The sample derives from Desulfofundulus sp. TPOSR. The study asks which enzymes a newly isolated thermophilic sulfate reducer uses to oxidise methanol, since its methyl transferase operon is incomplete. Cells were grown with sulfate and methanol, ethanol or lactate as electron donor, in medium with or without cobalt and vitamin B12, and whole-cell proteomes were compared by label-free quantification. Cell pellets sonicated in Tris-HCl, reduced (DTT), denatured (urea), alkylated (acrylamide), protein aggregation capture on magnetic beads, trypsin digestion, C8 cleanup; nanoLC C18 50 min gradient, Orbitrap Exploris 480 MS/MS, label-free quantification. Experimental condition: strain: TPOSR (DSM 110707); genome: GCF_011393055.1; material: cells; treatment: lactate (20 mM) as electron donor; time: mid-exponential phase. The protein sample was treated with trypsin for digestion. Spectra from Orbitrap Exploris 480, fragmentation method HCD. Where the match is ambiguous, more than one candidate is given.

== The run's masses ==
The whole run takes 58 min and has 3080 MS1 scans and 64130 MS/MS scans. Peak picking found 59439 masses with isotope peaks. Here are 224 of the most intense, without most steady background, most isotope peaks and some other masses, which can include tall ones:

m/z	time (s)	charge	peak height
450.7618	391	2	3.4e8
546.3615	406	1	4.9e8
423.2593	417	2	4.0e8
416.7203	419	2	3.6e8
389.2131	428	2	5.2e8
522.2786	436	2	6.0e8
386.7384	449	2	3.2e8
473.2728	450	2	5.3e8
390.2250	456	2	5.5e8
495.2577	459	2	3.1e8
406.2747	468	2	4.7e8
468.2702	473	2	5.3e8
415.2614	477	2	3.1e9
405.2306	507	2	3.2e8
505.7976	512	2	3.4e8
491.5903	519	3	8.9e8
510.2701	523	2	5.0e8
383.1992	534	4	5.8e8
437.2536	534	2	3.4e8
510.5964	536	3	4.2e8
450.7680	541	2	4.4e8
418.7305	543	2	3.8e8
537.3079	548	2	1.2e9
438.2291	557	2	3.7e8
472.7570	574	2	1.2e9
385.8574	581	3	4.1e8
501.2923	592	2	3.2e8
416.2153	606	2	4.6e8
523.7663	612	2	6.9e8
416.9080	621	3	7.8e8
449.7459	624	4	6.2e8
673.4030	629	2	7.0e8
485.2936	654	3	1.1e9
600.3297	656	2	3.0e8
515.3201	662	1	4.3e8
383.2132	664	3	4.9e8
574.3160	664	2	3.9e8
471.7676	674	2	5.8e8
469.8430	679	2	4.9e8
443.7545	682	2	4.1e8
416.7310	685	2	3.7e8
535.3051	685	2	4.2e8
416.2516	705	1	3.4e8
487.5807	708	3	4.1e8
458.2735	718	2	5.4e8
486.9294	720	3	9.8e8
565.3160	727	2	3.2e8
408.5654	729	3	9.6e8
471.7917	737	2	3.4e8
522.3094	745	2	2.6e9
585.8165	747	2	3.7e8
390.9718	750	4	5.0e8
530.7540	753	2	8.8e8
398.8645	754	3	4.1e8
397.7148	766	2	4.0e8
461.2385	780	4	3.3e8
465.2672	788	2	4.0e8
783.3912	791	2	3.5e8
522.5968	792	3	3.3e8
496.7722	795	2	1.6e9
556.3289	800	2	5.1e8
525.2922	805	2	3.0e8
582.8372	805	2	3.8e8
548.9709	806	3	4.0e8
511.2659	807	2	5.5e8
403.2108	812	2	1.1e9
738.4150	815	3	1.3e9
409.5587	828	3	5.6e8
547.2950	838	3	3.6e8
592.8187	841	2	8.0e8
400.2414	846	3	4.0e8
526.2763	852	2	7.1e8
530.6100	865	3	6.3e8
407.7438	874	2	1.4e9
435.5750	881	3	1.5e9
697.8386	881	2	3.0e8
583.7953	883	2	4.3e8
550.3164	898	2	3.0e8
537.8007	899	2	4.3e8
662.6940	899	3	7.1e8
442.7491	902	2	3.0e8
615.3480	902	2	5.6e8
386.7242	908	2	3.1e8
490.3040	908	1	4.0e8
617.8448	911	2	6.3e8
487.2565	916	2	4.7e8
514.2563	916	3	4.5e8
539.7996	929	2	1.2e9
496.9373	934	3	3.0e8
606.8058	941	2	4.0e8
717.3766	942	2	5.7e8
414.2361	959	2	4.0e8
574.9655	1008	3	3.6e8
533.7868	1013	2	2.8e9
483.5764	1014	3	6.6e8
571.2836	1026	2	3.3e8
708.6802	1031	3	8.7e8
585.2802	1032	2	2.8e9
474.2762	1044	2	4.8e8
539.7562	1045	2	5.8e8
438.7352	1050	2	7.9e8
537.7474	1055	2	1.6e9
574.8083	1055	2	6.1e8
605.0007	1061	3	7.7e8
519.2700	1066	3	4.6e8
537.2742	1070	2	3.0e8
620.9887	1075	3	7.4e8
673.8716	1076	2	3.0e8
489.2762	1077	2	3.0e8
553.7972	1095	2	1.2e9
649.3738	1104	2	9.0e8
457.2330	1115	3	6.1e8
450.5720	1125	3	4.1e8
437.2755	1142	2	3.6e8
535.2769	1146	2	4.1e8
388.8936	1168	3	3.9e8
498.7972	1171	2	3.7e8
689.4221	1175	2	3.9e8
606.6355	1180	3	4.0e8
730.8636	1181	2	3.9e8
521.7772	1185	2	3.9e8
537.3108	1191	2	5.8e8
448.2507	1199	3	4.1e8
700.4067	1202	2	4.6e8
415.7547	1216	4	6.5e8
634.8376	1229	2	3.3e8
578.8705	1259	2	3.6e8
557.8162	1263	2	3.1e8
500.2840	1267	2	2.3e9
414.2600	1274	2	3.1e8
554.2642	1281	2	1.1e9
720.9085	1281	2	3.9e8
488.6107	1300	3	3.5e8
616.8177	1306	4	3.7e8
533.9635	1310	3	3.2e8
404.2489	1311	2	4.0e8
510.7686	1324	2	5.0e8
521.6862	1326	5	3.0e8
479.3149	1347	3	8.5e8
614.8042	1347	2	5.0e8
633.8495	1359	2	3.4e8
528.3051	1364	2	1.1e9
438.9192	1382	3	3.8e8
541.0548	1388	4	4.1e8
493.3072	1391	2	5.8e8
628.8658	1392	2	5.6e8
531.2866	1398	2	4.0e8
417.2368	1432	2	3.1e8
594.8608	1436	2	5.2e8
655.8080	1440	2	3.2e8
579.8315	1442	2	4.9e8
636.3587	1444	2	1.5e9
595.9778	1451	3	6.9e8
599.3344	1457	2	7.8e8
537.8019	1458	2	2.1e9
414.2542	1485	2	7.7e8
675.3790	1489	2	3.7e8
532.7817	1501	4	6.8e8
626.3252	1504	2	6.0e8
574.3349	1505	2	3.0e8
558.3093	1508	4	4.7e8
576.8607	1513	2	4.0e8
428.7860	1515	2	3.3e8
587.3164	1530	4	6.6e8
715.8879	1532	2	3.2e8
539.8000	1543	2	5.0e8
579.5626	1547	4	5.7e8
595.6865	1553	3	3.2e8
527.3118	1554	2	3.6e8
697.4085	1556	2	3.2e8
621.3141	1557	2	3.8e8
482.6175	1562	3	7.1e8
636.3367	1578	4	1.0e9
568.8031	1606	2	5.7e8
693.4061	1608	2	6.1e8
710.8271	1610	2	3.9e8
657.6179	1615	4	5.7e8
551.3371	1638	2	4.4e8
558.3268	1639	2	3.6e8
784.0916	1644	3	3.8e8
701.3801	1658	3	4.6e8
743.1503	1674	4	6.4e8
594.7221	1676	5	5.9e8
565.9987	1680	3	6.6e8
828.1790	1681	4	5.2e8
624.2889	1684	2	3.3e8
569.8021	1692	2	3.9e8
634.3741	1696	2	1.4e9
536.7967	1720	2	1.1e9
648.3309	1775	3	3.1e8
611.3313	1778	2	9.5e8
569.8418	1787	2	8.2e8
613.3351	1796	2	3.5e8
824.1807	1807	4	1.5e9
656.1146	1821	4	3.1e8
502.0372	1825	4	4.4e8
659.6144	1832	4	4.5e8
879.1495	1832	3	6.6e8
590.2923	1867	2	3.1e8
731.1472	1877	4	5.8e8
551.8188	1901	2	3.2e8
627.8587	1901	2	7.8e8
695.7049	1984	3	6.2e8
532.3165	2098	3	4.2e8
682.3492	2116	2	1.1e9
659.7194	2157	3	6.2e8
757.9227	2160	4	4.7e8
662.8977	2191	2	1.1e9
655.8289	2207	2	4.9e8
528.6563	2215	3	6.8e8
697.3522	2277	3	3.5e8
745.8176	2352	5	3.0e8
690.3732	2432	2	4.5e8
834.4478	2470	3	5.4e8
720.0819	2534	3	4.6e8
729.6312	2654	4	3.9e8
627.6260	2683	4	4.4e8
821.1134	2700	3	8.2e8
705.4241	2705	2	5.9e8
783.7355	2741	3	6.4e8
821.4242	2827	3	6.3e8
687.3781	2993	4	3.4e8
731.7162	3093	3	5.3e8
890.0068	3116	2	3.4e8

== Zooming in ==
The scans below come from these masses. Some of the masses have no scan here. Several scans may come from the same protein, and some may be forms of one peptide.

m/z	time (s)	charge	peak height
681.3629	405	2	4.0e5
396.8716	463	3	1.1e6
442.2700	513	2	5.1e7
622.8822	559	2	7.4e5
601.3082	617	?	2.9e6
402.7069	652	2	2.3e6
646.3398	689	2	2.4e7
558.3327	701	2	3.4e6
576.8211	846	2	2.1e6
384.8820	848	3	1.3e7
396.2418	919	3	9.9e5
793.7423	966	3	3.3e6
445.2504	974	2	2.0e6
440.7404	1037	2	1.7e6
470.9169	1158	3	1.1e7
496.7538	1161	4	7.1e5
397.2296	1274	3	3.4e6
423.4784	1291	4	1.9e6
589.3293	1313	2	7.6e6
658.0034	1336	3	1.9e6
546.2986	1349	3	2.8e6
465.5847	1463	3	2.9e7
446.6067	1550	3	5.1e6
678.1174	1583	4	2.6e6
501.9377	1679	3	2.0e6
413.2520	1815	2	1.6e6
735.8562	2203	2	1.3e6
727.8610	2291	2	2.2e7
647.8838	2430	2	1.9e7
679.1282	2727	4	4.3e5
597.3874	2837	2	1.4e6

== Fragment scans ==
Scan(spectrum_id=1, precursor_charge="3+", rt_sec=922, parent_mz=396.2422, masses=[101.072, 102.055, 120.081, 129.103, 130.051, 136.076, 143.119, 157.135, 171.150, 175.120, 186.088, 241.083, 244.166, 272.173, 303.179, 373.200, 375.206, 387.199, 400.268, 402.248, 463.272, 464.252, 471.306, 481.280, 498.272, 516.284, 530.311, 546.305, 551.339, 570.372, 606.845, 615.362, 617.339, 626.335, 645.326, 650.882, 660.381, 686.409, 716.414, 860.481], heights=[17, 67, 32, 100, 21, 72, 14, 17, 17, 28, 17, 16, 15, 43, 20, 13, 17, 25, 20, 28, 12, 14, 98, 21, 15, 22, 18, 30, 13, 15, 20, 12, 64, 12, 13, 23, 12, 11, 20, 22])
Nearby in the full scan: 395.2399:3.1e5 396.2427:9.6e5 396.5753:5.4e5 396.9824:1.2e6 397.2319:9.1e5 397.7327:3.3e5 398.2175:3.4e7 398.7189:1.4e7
Peak labels:
immonium E 102.06
immonium F 120.08
y1 175.12
y2 272.17
y3 400.27
y4 471.31
b4 546.31
y5 570.37
b5 617.34
b6 716.41
Matches:
1. FRLEAVAKPR, probability 0.99

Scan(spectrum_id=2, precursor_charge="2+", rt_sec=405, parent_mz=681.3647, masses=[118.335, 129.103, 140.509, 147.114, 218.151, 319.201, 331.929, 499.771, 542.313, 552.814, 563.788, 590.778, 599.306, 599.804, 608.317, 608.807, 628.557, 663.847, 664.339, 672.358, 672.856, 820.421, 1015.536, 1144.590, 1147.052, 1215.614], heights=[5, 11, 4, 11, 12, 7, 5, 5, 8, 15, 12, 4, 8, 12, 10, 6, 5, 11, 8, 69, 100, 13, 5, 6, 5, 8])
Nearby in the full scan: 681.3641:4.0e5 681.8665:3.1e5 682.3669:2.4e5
Peak labels:
y1-H2O 129.10
y1 147.11
y2 218.15
y3 319.20
b4 542.31
y10++ 552.81
b10-H2O++ 563.79
b11-H2O++ 599.31
b11-NH3++ 599.80
b11++ 608.32
prec-H2O++ 672.36
prec-NH3++ 672.86
y8 820.42
b10 1144.59
b11 1215.61
Matches:
1. QEKRPPGSYTAK, probability 0.90

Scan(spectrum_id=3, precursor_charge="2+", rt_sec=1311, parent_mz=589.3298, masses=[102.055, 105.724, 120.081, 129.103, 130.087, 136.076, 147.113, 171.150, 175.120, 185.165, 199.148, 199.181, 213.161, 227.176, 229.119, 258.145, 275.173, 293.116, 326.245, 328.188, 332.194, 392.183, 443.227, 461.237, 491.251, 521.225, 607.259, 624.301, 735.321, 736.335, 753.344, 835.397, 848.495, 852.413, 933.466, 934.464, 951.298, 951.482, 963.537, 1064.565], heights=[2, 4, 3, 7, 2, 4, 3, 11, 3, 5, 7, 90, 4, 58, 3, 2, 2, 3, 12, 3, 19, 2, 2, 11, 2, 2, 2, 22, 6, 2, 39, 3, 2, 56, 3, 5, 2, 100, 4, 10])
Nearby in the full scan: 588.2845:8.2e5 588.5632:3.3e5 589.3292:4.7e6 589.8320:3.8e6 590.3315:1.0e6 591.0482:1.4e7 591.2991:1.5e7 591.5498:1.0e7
Peak labels:
immonium E 102.06
y1-H2O 129.10
y1-NH3 130.09
immonium Y 136.08
y1 147.11
int IV-CO 185.17
a2 199.18
int IV 213.16
b2 227.18
int VE 229.12
y2-NH3 258.15
y2 275.17
int EY 293.12
b3 326.25
int VVE 328.19
y3 332.19
int VEY 392.18
y4-H2O 443.23
y4 461.24
int VVEY 491.25
int VEYE 521.23
y5 624.30
y6 753.34
y7 852.41
y8-H2O 933.47
y8 951.48
y9 1064.57
Matches:
1. IIVVEYEGQK, probability 0.99

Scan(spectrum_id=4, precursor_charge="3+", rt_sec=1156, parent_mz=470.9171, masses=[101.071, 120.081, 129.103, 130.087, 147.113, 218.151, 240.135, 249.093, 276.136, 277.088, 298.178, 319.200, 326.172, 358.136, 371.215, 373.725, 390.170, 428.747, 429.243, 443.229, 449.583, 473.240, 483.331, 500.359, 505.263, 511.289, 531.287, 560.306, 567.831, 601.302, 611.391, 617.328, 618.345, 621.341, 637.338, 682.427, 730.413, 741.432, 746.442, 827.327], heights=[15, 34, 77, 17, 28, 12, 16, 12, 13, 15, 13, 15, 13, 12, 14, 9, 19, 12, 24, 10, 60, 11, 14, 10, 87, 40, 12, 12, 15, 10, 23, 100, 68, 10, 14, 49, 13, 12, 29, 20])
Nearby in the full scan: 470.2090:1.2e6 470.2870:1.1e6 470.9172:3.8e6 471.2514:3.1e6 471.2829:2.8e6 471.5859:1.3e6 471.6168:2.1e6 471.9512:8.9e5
Peak labels:
immonium Q 101.07
immonium F 120.08
y1-H2O 129.10
y1-NH3 130.09
y1 147.11
y2 218.15
a2 249.09
int FQ 276.14
b2 277.09
y3 319.20
b3-CH4SO 326.17
y7++ 373.73
b3 390.17
y8-H2O++ 428.75
y8-NH3++ 429.24
prec-CH4SO+++ 449.58
b4-CH4SO 473.24
y5 505.26
y9++ 511.29
y10++ 567.83
b5-CH4SO 601.30
y6 618.35
y7 746.44
Matches:
1. M(+15.99)EIFQKIGETAK, probability 0.99

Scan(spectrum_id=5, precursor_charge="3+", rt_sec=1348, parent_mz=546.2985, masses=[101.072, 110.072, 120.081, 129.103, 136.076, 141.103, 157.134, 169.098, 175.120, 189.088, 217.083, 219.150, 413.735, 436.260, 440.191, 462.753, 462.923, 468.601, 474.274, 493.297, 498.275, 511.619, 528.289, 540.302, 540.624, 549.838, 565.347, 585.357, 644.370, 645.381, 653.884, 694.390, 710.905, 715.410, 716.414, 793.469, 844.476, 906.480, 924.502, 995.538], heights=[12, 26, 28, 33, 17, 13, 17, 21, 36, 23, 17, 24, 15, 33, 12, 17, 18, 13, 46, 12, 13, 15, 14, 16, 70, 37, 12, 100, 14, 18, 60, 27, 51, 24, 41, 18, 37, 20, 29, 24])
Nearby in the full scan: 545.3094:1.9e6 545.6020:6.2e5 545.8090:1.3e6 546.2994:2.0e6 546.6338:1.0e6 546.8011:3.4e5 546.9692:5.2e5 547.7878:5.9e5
Peak labels:
immonium H 110.07
y1 175.12
a2 189.09
b2 217.08
y11+++ 436.26
y12+++ 474.27
y8++ 493.30
prec-H2O+++ 540.30
prec-NH3+++ 540.62
y9++ 549.84
y10++ 585.36
y11++ 653.88
y12++ 710.91
Matches:
1. SENHALLGIRELER, probability 0.90

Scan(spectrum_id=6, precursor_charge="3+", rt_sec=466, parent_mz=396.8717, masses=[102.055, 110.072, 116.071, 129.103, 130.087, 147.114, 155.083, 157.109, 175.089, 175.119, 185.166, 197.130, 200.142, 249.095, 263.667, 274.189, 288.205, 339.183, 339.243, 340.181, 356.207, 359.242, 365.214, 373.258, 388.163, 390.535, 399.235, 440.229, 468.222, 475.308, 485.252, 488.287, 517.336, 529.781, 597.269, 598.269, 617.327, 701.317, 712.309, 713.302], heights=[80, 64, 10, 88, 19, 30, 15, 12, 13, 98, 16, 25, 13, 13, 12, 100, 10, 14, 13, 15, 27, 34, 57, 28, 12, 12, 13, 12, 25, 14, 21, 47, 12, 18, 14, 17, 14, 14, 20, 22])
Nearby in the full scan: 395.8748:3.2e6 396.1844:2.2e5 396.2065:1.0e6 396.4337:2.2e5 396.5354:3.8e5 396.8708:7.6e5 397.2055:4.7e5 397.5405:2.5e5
Peak labels:
immonium E 102.06
y1-H2O 157.11
y1 175.12
y2 288.21
b3-NH3 339.18
b3 356.21
y3 359.24
b4-NH3 468.22
b4 485.25
y4 488.29
y5 617.33
b6 701.32
Matches:
1. ARQESEEAIR, probability 0.99

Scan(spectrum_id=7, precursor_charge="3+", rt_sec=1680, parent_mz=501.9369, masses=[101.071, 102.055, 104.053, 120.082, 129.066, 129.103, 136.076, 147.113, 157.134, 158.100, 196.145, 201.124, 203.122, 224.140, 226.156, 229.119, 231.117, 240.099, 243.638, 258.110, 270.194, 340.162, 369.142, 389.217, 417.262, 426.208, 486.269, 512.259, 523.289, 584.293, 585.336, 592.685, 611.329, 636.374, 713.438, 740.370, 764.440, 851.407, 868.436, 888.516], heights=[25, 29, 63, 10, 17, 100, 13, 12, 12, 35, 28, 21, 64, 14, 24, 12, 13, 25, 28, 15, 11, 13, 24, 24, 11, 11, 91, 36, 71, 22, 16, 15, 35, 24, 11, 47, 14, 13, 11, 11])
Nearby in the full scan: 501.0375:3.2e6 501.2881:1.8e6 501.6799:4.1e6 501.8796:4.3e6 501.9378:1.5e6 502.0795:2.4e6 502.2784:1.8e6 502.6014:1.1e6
Peak labels: nothing assigned
Matches: unassigned

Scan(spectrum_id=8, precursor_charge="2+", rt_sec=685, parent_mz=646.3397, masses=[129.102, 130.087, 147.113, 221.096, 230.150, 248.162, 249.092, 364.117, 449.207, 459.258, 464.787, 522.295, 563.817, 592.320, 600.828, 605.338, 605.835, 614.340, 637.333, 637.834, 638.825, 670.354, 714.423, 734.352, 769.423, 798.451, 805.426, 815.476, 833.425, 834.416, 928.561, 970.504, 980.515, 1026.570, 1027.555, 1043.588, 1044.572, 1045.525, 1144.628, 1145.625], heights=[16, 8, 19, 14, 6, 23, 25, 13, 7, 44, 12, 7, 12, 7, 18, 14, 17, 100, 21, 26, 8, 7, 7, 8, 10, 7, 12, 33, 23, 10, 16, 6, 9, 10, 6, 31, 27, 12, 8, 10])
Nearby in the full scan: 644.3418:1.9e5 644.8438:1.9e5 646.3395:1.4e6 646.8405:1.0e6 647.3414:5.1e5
Peak labels:
y1-H2O 129.10
y1-NH3 130.09
y1 147.11
a2 221.10
y2-H2O 230.15
y2 248.16
b2 249.09
b3 364.12
y4 459.26
y8++ 464.79
y9++ 522.30
y10-H2O++ 563.82
prec-CH4SO++ 614.34
prec-H2O++ 637.33
prec-NH3++ 637.83
b6-CH4SO 670.35
y6 714.42
b6 734.35
b7-CH4SO 769.42
y7-NH3 798.45
a7 805.43
y7 815.48
b7 833.43
y8 928.56
b9-CH4SO 980.52
y9-NH3 1026.57
y9 1043.59
y10 1144.63
y10 isotope 1145.63
Matches:
1. M(+15.99)TDITRVPNTK, probability 0.99

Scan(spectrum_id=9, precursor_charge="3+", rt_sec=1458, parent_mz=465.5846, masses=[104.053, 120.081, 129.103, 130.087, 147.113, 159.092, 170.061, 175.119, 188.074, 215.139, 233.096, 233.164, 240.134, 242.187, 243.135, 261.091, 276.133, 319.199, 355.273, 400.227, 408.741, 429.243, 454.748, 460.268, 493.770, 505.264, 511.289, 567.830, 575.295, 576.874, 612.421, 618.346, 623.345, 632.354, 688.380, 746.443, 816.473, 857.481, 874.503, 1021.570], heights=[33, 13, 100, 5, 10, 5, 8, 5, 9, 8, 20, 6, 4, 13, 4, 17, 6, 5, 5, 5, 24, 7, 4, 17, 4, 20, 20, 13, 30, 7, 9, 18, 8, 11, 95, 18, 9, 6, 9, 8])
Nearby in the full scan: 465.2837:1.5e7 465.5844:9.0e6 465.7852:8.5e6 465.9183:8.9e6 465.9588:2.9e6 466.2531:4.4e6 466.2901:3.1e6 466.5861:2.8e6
Compared with scan 4, the neutral mass is about 16.00 Da lighter. The peaks in common include scan 4's y1, y3, y5, y6, y7, y9++ and y10++. Moved by the same mass: that scan's b2 to 261.09.
Peak labels:
immonium M 104.05
immonium F 120.08
y1-H2O 129.10
y1-NH3 130.09
y1 147.11
a2 233.10
b2 261.09
y3 319.20
y8-NH3++ 429.24
y5 505.26
y9++ 511.29
y10++ 567.83
y6 618.35
y11-H2O++ 623.35
y11++ 632.35
y7 746.44
y8-NH3 857.48
y8 874.50
y9 1021.57
Matches:
1. MEIFQKIGETAK, probability 0.99

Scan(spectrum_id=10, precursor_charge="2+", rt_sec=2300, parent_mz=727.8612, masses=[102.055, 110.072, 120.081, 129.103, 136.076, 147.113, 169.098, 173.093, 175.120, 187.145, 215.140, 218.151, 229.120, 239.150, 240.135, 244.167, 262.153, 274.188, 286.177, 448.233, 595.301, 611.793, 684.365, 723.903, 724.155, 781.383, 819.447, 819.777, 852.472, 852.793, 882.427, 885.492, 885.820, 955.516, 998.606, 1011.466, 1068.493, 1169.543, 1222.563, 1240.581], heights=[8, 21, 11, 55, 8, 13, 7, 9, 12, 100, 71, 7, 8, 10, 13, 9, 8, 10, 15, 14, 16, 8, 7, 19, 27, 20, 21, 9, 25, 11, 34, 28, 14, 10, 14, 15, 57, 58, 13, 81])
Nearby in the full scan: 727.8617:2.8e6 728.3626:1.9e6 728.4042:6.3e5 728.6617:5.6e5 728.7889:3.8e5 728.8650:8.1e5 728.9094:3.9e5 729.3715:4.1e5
Peak labels:
immonium E 102.06
immonium F 120.08
int AT 173.09
y1 175.12
a2 187.15
b2 215.14
y2 262.15
b3 286.18
y3 448.23
y4 595.30
y10-H2O++ 611.79
y5 781.38
y6 882.43
y7 1011.47
y8 1068.49
y9 1169.54
y10-H2O 1222.56
y10 1240.58
Matches:
1. TLATGETWFWSR, probability 0.99

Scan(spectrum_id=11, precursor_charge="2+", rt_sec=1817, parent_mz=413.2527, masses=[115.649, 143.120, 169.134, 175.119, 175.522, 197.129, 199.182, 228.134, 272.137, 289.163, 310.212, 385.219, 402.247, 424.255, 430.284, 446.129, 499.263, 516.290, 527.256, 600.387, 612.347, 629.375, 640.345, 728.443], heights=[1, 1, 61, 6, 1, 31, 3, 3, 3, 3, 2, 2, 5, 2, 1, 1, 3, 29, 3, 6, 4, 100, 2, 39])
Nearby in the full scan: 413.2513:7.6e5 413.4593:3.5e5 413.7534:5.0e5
Peak labels:
a2 169.13
y1 175.12
b2 197.13
int IN 228.13
y2-NH3 272.14
y2 289.16
b3 310.21
y3-NH3 385.22
y3 402.25
b4 424.26
y4-NH3 499.26
y4 516.29
y5-NH3 612.35
y5 629.38
y6 728.44
Matches:
1. PVINLNR, probability 0.99

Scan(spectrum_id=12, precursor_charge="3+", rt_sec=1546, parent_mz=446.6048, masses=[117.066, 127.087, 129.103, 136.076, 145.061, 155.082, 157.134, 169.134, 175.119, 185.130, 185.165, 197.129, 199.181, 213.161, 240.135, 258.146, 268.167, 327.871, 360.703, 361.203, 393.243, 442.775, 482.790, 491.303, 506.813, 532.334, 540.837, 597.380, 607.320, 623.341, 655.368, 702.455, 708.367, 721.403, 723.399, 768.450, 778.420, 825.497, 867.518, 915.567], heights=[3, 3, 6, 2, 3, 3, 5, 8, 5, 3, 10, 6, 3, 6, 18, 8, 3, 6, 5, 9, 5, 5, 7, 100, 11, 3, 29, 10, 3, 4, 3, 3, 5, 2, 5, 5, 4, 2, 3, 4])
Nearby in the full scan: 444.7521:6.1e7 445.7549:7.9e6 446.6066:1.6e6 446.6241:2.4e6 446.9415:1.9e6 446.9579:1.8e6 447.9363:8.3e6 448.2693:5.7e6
Peak labels:
a2 117.07
b2 145.06
int VP-CO 169.13
y1 175.12
int IV-CO 185.17
int VP 197.13
int IV 213.16
b3-H2O 240.14
b3 258.15
y6++ 393.24
y7++ 442.78
y8-NH3++ 482.79
y8++ 491.30
y9++ 540.84
y10++ 597.38
y5-NH3 655.37
y6-NH3 768.45
y7-NH3 867.52
Matches:
1. GSIVPVINLNRR, probability 0.90

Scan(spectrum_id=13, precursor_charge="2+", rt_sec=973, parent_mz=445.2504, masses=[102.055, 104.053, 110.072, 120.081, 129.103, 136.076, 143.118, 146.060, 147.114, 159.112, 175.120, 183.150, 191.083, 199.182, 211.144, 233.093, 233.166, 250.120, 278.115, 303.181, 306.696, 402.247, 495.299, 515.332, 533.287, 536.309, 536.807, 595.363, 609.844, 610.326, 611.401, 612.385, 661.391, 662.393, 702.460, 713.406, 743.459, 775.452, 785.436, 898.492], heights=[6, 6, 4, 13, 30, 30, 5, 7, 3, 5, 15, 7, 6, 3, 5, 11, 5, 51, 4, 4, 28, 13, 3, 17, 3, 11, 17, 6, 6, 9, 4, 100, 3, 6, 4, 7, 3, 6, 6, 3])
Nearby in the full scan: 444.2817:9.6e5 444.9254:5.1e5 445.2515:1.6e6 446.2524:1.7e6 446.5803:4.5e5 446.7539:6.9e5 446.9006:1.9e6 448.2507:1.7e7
Peak labels:
immonium Y 136.08
y1 175.12
int PL-CO 183.15
int PL 211.14
a2 250.12
b2 278.12
y2 303.18
y5++ 306.70
y3 402.25
y4 515.33
y5-NH3 595.36
y5 612.39
y6 775.45
Matches:
1. NYPLVQR, probability 0.99

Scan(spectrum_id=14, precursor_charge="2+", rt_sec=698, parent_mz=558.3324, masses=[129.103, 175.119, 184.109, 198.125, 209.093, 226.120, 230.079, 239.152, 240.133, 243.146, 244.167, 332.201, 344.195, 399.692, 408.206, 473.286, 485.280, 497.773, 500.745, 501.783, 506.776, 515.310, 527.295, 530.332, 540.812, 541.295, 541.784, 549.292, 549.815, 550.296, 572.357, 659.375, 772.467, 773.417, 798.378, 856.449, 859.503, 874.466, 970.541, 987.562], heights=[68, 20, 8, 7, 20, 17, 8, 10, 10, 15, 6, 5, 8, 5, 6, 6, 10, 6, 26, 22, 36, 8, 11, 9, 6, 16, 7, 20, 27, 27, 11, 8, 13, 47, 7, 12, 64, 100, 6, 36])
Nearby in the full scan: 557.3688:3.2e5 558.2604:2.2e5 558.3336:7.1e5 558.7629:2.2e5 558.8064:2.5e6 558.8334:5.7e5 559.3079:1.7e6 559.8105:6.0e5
Peak labels:
y1 175.12
b2-H2O 239.15
b2-NH3 240.13
b3 344.20
y4 473.29
y9-H2O++ 485.28
prec-NH3++ 549.82
y5 572.36
y7 772.47
y8 859.50
y9-NH3 970.54
y9 987.56
Matches:
1. KQSSIVQAVR, probability 0.99

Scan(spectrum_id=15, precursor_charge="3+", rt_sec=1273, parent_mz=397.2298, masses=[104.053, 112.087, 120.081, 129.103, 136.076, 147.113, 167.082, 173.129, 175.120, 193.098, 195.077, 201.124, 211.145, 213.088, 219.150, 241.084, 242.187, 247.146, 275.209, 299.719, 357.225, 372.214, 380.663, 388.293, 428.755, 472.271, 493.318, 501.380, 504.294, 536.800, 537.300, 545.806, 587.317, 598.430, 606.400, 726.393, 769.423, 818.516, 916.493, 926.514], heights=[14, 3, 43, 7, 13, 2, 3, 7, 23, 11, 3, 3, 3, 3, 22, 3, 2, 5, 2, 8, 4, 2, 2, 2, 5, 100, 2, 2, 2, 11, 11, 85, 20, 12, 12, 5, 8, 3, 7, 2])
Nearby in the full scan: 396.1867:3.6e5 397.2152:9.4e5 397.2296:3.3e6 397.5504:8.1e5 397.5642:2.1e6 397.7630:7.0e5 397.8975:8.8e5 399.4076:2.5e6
Peak labels:
immonium R-NH3 112.09
immonium F 120.08
int SL-CO 173.13
y1 175.12
int SL 201.12
a2 219.15
b2 247.15
int SLR 357.23
y6++ 372.21
y7++ 428.76
y8++ 472.27
int FSLR 504.29
y9-H2O++ 536.80
y9-H2O++ isotope 537.30
y9++ 545.81
y5 587.32
y6-NH3 726.39
y8-NH3 926.51
Matches:
1. VFSLRPVTDR, probability 0.99

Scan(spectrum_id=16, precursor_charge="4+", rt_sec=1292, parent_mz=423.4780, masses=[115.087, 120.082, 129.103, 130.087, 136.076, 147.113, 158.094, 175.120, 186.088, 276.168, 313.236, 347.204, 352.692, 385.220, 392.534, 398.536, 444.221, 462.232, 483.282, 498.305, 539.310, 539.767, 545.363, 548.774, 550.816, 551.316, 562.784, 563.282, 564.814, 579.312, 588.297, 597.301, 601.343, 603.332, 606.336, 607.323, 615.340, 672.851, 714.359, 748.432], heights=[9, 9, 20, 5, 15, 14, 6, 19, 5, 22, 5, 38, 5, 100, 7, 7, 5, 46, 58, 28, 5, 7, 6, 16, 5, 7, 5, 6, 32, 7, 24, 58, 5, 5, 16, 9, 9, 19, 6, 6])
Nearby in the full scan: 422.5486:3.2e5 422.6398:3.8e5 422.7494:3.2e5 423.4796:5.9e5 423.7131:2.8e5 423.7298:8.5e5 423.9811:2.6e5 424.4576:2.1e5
Peak labels:
immonium Y 136.08
y1-NH3 158.09
y1 175.12
y2 276.17
y3 347.20
b3 385.22
y10+++ 398.54
y4-H2O 444.22
y4 462.23
b8++ 483.28
b4 498.31
y9-H2O++ 539.77
y9++ 548.77
y5 563.28
b9++ 564.81
y10-H2O++ 588.30
y10++ 597.30
b10-H2O++ 606.34
b10++ 615.34
b11++ 672.85
Matches:
1. RLDLPVRDYTDATR, probability 0.99

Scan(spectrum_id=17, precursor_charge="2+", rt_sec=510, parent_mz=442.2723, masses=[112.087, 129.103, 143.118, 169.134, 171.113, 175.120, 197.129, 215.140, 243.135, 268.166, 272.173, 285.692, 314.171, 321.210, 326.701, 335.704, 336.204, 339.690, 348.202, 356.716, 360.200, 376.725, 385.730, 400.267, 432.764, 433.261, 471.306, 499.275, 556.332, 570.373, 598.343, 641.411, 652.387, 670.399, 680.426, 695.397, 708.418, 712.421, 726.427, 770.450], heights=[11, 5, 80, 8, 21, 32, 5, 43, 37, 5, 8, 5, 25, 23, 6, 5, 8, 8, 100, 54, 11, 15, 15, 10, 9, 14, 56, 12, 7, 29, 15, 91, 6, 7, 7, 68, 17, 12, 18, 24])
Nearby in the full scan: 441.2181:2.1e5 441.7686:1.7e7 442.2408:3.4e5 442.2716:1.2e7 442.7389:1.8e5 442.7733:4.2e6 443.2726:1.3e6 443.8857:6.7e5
Relative to scan 1, this peptide measures about 303.17 Da lighter. Shared peaks include scan 1's y1, y2, y3, y4 and y5. Shifted by that mass: scan 1's b4 to 243.14 (b2 here), b5 to 314.17 (b3 here).
Peak labels:
immonium R-NH3 112.09
int AV-CO 143.12
int AV 171.11
y1 175.12
a2 215.14
b2 243.14
y2 272.17
y5++ 285.69
b3 314.17
y6++ 321.21
y7-H2O++ 376.73
y7++ 385.73
y3 400.27
prec-H2O++ 433.26
y4 471.31
y5 570.37
y6 641.41
y7 770.45
Matches:
1. LEAVAKPR, probability 0.99

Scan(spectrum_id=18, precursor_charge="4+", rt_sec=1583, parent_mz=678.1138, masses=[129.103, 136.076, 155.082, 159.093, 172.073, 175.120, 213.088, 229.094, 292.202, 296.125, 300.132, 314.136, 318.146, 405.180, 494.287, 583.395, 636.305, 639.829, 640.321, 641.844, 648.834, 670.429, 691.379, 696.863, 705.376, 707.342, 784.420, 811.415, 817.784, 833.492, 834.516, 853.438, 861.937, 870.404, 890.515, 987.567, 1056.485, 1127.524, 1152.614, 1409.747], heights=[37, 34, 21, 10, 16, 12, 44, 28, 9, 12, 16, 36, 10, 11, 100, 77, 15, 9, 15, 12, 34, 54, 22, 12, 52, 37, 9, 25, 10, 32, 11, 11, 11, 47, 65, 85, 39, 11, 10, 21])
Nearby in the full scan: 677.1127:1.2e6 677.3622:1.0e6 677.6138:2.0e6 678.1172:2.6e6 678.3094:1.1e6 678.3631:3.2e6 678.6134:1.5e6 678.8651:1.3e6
Peak labels:
immonium Y 136.08
int PG 155.08
y1 175.12
int PD 213.09
y5++ 292.20
int PDT-H2O 296.13
int PDT 314.14
int PGY 318.15
int PGYS 405.18
y9++ 494.29
y5 583.40
b12-H2O++ 639.83
b12-NH3++ 640.32
y12-H2O++ 641.84
b12++ 648.83
y6 670.43
b13-NH3++ 696.86
b13++ 705.38
b15++ 811.42
y7 833.49
b16++ 861.94
y8 890.52
y9 987.57
b10 1152.61
b13 1409.75
Matches:
1. KNDKPEAQQISGLPDTPGYSPVLVR, probability 0.90
Further peaks fit a co-eluting peptide: NGGAWYAAMGTEK/2 at m/z 678.31, with b2 172.07, b3 229.09, b4 300.13, y6 636.31, y7 707.34, y8 870.40, y9 1056.49, y10 1127.52

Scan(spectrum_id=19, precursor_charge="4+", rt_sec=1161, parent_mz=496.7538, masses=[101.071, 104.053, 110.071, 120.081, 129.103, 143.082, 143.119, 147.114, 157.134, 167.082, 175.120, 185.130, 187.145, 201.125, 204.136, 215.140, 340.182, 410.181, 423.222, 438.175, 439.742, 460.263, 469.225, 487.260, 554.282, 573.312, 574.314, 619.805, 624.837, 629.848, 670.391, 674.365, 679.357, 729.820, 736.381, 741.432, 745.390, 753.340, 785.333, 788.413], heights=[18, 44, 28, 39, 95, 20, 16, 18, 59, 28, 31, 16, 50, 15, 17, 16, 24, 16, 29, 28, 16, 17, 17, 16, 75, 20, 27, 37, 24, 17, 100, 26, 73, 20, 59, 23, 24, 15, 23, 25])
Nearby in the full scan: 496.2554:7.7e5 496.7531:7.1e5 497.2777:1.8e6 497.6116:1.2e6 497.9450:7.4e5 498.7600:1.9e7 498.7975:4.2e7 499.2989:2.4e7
Peak labels:
immonium M 104.05
immonium H 110.07
y1 175.12
y8++ 439.74
b4 460.26
y11++ 554.28
y12++ 619.81
y6 670.39
b6 674.37
y7 741.43
b7 745.39
Matches:
1. M(+15.99)KIAVDAMGGDHAPGEIVR as its M+1 isotope, probability 0.90

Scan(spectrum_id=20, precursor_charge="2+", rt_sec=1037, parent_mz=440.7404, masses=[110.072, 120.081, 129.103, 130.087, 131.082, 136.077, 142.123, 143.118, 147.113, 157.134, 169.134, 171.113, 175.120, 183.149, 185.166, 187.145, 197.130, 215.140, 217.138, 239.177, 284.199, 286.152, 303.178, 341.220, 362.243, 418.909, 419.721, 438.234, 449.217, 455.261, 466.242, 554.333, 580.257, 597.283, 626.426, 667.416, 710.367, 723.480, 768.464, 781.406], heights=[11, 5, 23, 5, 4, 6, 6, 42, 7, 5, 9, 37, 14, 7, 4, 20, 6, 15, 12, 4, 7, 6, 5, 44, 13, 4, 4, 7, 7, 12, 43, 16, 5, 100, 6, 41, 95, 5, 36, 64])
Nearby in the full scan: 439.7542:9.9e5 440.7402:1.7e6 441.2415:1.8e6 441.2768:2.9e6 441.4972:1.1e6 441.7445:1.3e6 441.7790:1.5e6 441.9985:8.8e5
Peak labels:
immonium Y 136.08
a2 143.12
b2 171.11
y1 175.12
b3 284.20
y2-NH3 286.15
y2 303.18
y3-NH3 449.22
y3 466.24
y4-NH3 580.26
y4 597.28
y5 710.37
y6 781.41
Matches:
1. VAIMYQR, probability 0.95
Further peaks fit a co-eluting peptide: ITLVNPPK/2 at m/z 441.28, with y1 147.11, b2 215.14, y3 341.22, y4 455.26, y5 554.33, y6 667.42, y7 768.46

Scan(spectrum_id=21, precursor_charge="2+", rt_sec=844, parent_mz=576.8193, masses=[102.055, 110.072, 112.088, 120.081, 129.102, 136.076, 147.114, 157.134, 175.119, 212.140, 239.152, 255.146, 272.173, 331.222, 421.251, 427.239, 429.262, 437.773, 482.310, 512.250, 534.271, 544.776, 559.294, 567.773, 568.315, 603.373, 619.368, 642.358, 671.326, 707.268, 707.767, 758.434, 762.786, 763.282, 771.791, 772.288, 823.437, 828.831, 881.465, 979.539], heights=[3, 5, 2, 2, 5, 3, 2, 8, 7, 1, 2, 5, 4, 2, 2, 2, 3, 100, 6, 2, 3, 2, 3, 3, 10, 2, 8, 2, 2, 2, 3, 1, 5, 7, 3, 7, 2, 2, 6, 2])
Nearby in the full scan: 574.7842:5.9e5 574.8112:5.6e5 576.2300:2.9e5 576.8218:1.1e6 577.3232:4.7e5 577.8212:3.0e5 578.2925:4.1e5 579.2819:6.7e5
Peak labels:
immonium H 110.07
immonium R-NH3 112.09
immonium Y 136.08
y1 175.12
y2-NH3 255.15
y2 272.17
y7-NH3++ 429.26
y7++ 437.77
y4 482.31
b4 534.27
y5 619.37
b5 671.33
b7 881.47
Matches:
1. YDVRHPLPR, probability 0.99

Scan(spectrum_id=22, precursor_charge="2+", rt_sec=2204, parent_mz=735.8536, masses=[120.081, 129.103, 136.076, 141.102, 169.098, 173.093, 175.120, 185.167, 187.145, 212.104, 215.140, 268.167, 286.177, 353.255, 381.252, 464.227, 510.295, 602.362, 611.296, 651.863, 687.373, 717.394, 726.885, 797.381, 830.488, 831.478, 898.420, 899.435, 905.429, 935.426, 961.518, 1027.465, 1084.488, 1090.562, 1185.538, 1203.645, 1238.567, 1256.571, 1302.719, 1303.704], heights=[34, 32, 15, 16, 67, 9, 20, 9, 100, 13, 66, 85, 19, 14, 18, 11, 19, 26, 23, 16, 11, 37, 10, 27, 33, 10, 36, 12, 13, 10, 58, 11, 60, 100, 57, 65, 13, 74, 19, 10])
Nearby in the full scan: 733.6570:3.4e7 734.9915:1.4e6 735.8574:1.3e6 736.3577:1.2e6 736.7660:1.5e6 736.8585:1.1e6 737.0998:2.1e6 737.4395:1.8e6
Compared with scan 10, this peptide measures about 15.98 Da heavier. Recurring here: that scan's b2, b3 and y1. Shifted by that mass: that scan's y3 to 464.23, y4 to 611.30, y5 to 797.38, y6 to 898.42, y7 to 1027.47.
Peak labels:
immonium F 120.08
int AT 173.09
y1 175.12
a2 187.15
b2 215.14
b3-H2O 268.17
b3 286.18
y3 464.23
y4 611.30
y5 797.38
y6 898.42
y7 1027.47
y8 1084.49
y9 1185.54
y10-H2O 1238.57
y10 1256.57
Matches:
1. TLATGETWFW(+15.99)SR, probability 0.75

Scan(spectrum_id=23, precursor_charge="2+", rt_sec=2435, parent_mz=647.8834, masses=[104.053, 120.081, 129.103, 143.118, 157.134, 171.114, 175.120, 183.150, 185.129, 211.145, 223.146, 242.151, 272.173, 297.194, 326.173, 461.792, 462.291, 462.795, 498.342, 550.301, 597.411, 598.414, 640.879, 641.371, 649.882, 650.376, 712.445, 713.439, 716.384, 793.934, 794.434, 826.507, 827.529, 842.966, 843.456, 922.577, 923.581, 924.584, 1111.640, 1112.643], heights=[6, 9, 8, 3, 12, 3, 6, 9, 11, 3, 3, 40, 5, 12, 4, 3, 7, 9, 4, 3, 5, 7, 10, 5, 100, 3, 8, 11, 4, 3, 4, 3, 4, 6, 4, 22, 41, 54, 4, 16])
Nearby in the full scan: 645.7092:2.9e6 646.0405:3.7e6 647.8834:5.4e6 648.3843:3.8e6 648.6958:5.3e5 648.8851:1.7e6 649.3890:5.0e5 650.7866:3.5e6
Peak labels:
a2 143.12
b2 171.11
y1 175.12
y2 272.17
y4 498.34
Matches:
1. LGEGIGGGRLLPR, probability 0.35

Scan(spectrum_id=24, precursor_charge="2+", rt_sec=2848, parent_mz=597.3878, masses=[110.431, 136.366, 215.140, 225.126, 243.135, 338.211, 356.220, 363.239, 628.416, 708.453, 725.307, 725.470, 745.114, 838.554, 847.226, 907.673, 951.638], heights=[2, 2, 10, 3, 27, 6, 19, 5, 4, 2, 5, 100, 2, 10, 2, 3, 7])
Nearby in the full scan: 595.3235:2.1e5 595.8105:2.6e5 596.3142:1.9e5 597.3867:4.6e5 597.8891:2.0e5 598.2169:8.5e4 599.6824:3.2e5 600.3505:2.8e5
Peak labels:
a2 215.14
b2-H2O 225.13
b2 243.14
b3-H2O 338.21
b3 356.22
y8 838.55
y9 951.64
Matches:
1. LELPVLLAVAR, probability 0.40
2. LLEPVLLAVAR, probability 0.20
These differ by one swap of neighbours.

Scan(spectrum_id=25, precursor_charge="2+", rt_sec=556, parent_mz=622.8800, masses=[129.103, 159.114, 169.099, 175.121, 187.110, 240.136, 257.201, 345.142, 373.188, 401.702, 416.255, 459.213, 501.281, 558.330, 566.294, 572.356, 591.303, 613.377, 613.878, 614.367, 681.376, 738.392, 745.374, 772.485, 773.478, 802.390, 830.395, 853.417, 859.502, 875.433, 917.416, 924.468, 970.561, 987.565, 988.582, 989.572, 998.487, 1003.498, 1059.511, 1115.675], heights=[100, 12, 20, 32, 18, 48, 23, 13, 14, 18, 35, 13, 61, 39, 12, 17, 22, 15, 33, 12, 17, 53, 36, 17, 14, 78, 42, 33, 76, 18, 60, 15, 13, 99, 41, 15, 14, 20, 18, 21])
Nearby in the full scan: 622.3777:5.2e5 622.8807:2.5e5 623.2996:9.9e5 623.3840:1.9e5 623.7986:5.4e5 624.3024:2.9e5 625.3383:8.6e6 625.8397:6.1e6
Peak labels:
y1 175.12
b2 257.20
y10++ 558.33
y5 572.36
prec-H2O++ 613.38
prec-NH3++ 613.88
y7 772.49
y8 859.50
b9 970.56
y9 987.57
y10 1115.68
Matches:
1. KKQSSIVQAVR as its M+1 isotope, probability 0.99

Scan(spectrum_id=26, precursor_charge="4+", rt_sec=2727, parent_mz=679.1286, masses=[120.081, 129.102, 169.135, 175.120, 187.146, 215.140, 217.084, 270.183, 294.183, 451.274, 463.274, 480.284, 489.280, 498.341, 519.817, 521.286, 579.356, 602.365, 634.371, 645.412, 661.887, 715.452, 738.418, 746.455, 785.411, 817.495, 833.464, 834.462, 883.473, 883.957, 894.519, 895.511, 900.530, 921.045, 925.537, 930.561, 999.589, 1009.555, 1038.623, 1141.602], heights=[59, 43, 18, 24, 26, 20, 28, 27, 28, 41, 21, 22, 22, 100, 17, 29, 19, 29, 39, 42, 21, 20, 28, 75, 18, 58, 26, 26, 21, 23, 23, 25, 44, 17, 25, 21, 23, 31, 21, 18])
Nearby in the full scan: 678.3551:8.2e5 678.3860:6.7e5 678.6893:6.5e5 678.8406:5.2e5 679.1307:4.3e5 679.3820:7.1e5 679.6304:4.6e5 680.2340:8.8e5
Peak labels:
immonium F 120.08
a2 129.10
y1 175.12
int LT-CO 187.15
int LT 215.14
b3 270.18
b5-NH3 480.28
y4 498.34
b6-NH3 579.36
y5 645.41
y6 746.46
y7 817.50
b17-NH3++ 883.96
y8 930.56
Matches:
1. VGLLNVGEEETKGNELTLATFPLLR, probability 0.90
Further peaks fit a co-eluting peptide: TDMDFLIQFAR/2 at m/z 678.84, with b2 217.08, y4 521.29, y5 634.37, y7 894.52, y8 1009.56

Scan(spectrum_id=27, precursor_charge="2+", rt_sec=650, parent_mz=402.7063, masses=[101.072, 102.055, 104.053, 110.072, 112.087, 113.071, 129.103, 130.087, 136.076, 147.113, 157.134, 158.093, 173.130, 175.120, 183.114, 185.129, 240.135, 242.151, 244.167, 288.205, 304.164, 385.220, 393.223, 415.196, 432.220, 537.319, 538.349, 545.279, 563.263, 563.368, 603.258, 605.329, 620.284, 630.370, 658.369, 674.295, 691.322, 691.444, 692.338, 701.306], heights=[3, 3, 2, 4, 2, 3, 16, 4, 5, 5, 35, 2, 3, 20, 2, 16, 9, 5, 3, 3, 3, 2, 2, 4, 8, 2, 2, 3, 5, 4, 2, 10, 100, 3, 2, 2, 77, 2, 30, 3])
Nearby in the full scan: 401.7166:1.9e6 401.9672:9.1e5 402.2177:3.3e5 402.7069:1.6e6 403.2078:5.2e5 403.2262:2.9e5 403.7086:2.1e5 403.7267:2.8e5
Peak labels:
immonium Q 101.07
immonium E 102.06
immonium M 104.05
immonium R-NH3 112.09
a2 157.13
y1-NH3 158.09
y1 175.12
b2 185.13
b3 242.15
y2 304.16
y3-NH3 415.20
y3 432.22
y4 563.26
y5-NH3 603.26
y5 620.28
y6-NH3 674.30
y6 691.32
Matches:
1. LAGMQER, probability 0.99

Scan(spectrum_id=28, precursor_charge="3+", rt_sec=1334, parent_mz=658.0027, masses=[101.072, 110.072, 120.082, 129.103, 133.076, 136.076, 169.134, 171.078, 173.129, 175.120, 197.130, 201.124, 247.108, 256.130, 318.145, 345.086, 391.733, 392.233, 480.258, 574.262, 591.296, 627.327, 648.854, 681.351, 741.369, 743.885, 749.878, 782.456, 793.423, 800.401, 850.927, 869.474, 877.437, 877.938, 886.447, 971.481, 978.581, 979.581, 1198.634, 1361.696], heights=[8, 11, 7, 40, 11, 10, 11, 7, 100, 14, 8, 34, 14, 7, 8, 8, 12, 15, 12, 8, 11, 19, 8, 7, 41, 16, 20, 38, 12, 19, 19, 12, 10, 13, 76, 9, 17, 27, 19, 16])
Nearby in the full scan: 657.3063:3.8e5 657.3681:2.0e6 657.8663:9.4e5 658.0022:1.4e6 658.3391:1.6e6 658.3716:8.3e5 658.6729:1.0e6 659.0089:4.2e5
Peak labels:
immonium H 110.07
immonium F 120.08
immonium Y 136.08
a2 173.13
y1 175.12
b2 201.12
y4 480.26
y10-NH3++ 591.30
y5 627.33
y11++ 681.35
y6 741.37
y12++ 749.88
y13++ 800.40
y14++ 850.93
y7 869.47
y15-H2O++ 877.44
y15-NH3++ 877.94
y15++ 886.45
y10 1198.63
y11 1361.70
Matches:
1. TVATTHYSELKNFAYAR, probability 0.99

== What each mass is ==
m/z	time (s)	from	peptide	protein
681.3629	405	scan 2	QEKRPPGSYTAK	hisI
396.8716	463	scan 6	ARQESEEAIR	mutS2
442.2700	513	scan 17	LEAVAKPR	bpsA
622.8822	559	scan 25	KKQSSIVQAVR as its M+1 isotope	plsX
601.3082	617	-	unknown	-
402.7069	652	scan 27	LAGMQER	mutS2
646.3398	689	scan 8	M(+15.99)TDITRVPNTK	Chemotaxis protein CheW (A0A1M6BNE9)
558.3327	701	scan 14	KQSSIVQAVR	plsX
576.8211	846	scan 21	YDVRHPLPR	bpsA
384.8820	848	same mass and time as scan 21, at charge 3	YDVRHPLPR	bpsA
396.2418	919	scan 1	FRLEAVAKPR	bpsA
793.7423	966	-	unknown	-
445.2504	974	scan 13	NYPLVQR	bpsA
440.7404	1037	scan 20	VAIMYQR	bpsA
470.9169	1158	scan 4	M(+15.99)EIFQKIGETAK	Zinc-ribbon domain-containing protein (A0A1M6KQS1)
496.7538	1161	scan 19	M(+15.99)KIAVDAMGGDHAPGEIVR as its M+1 isotope	plsX
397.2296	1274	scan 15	VFSLRPVTDR	mutS2
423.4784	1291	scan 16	RLDLPVRDYTDATR	Chemotaxis protein CheW (A0A1M6BNE9)
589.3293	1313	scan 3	IIVVEYEGQK	Chemotaxis protein CheW (A0A1M6BNE9)
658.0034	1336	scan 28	TVATTHYSELKNFAYAR	mutS2
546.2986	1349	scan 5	SENHALLGIRELER	HD domain-containing protein (A0A1M6MZ81)
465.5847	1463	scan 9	MEIFQKIGETAK	Zinc-ribbon domain-containing protein (A0A1M6KQS1)
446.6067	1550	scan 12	GSIVPVINLNRR	Chemotaxis protein CheW (A0A1M6BNE9)
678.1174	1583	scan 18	KNDKPEAQQISGLPDTPGYSPVLVR	HD domain-containing protein (A0A1M6MZ81)
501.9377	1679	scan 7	unknown	-
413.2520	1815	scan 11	PVINLNR	Chemotaxis protein CheW (A0A1M6BNE9)
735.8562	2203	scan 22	TLATGETWFW(+15.99)SR (uncertain)	hisI, if the peptide is right
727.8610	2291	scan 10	TLATGETWFWSR	hisI
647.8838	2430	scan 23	LGEGIGGGRLLPR (only a guess)	Ppx/GppA family phosphatase (A0A6N7IN93), if the peptide is right
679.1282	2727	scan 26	VGLLNVGEEETKGNELTLATFPLLR	plsX
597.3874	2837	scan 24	LELPVLLAVAR (only a guess)	-

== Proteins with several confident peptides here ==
- Scans 1, 13, 17, 20 and 21: 5 peptides of N(4)-bis(aminopropyl)spermidine synthase (bpsA, A0A1M6B2Q3, Desulfofundulus thermosubterraneus). These scans cover residues 127-133, 193-201, 288-294 and 312-321 of its 345 residues.
- Scans 2 and 10: 2 peptides of Histidine biosynthesis bifunctional protein HisIE (hisI, A0A1M6IUC1, Desulfofundulus thermosubterraneus). These scans cover residues 42-53 and 171-182 of its 250 residues. Scan 22 may belong here too.
- Scans 3, 8, 11, 12 and 16: 5 peptides of Chemotaxis protein CheW (SAMN02745219_00455, A0A1M6BNE9, Desulfofundulus thermosubterraneus). These scans cover residues 30-40 and 51-85 of its 137 residues.
- Scans 5 and 18: 2 peptides of HD domain-containing protein (SAMN02745219_03559, A0A1M6MZ81, Desulfofundulus thermosubterraneus). These scans cover residues 88-101 and 162-186 of its 261 residues.
- Scans 6, 15, 27 and 28: 4 peptides of Endonuclease MutS2 (mutS2, A0A1M6F579, Desulfofundulus thermosubterraneus). These scans cover residues 89-98, 498-514, 637-646 and 671-677 of its 843 residues.
- Scans 14, 19, 25 and 26: 4 peptides of Phosphate acyltransferase (plsX, A0A1M6ELE4, Desulfofundulus thermosubterraneus). These scans cover residues 1-19, 75-85 and 172-196 of its 336 residues.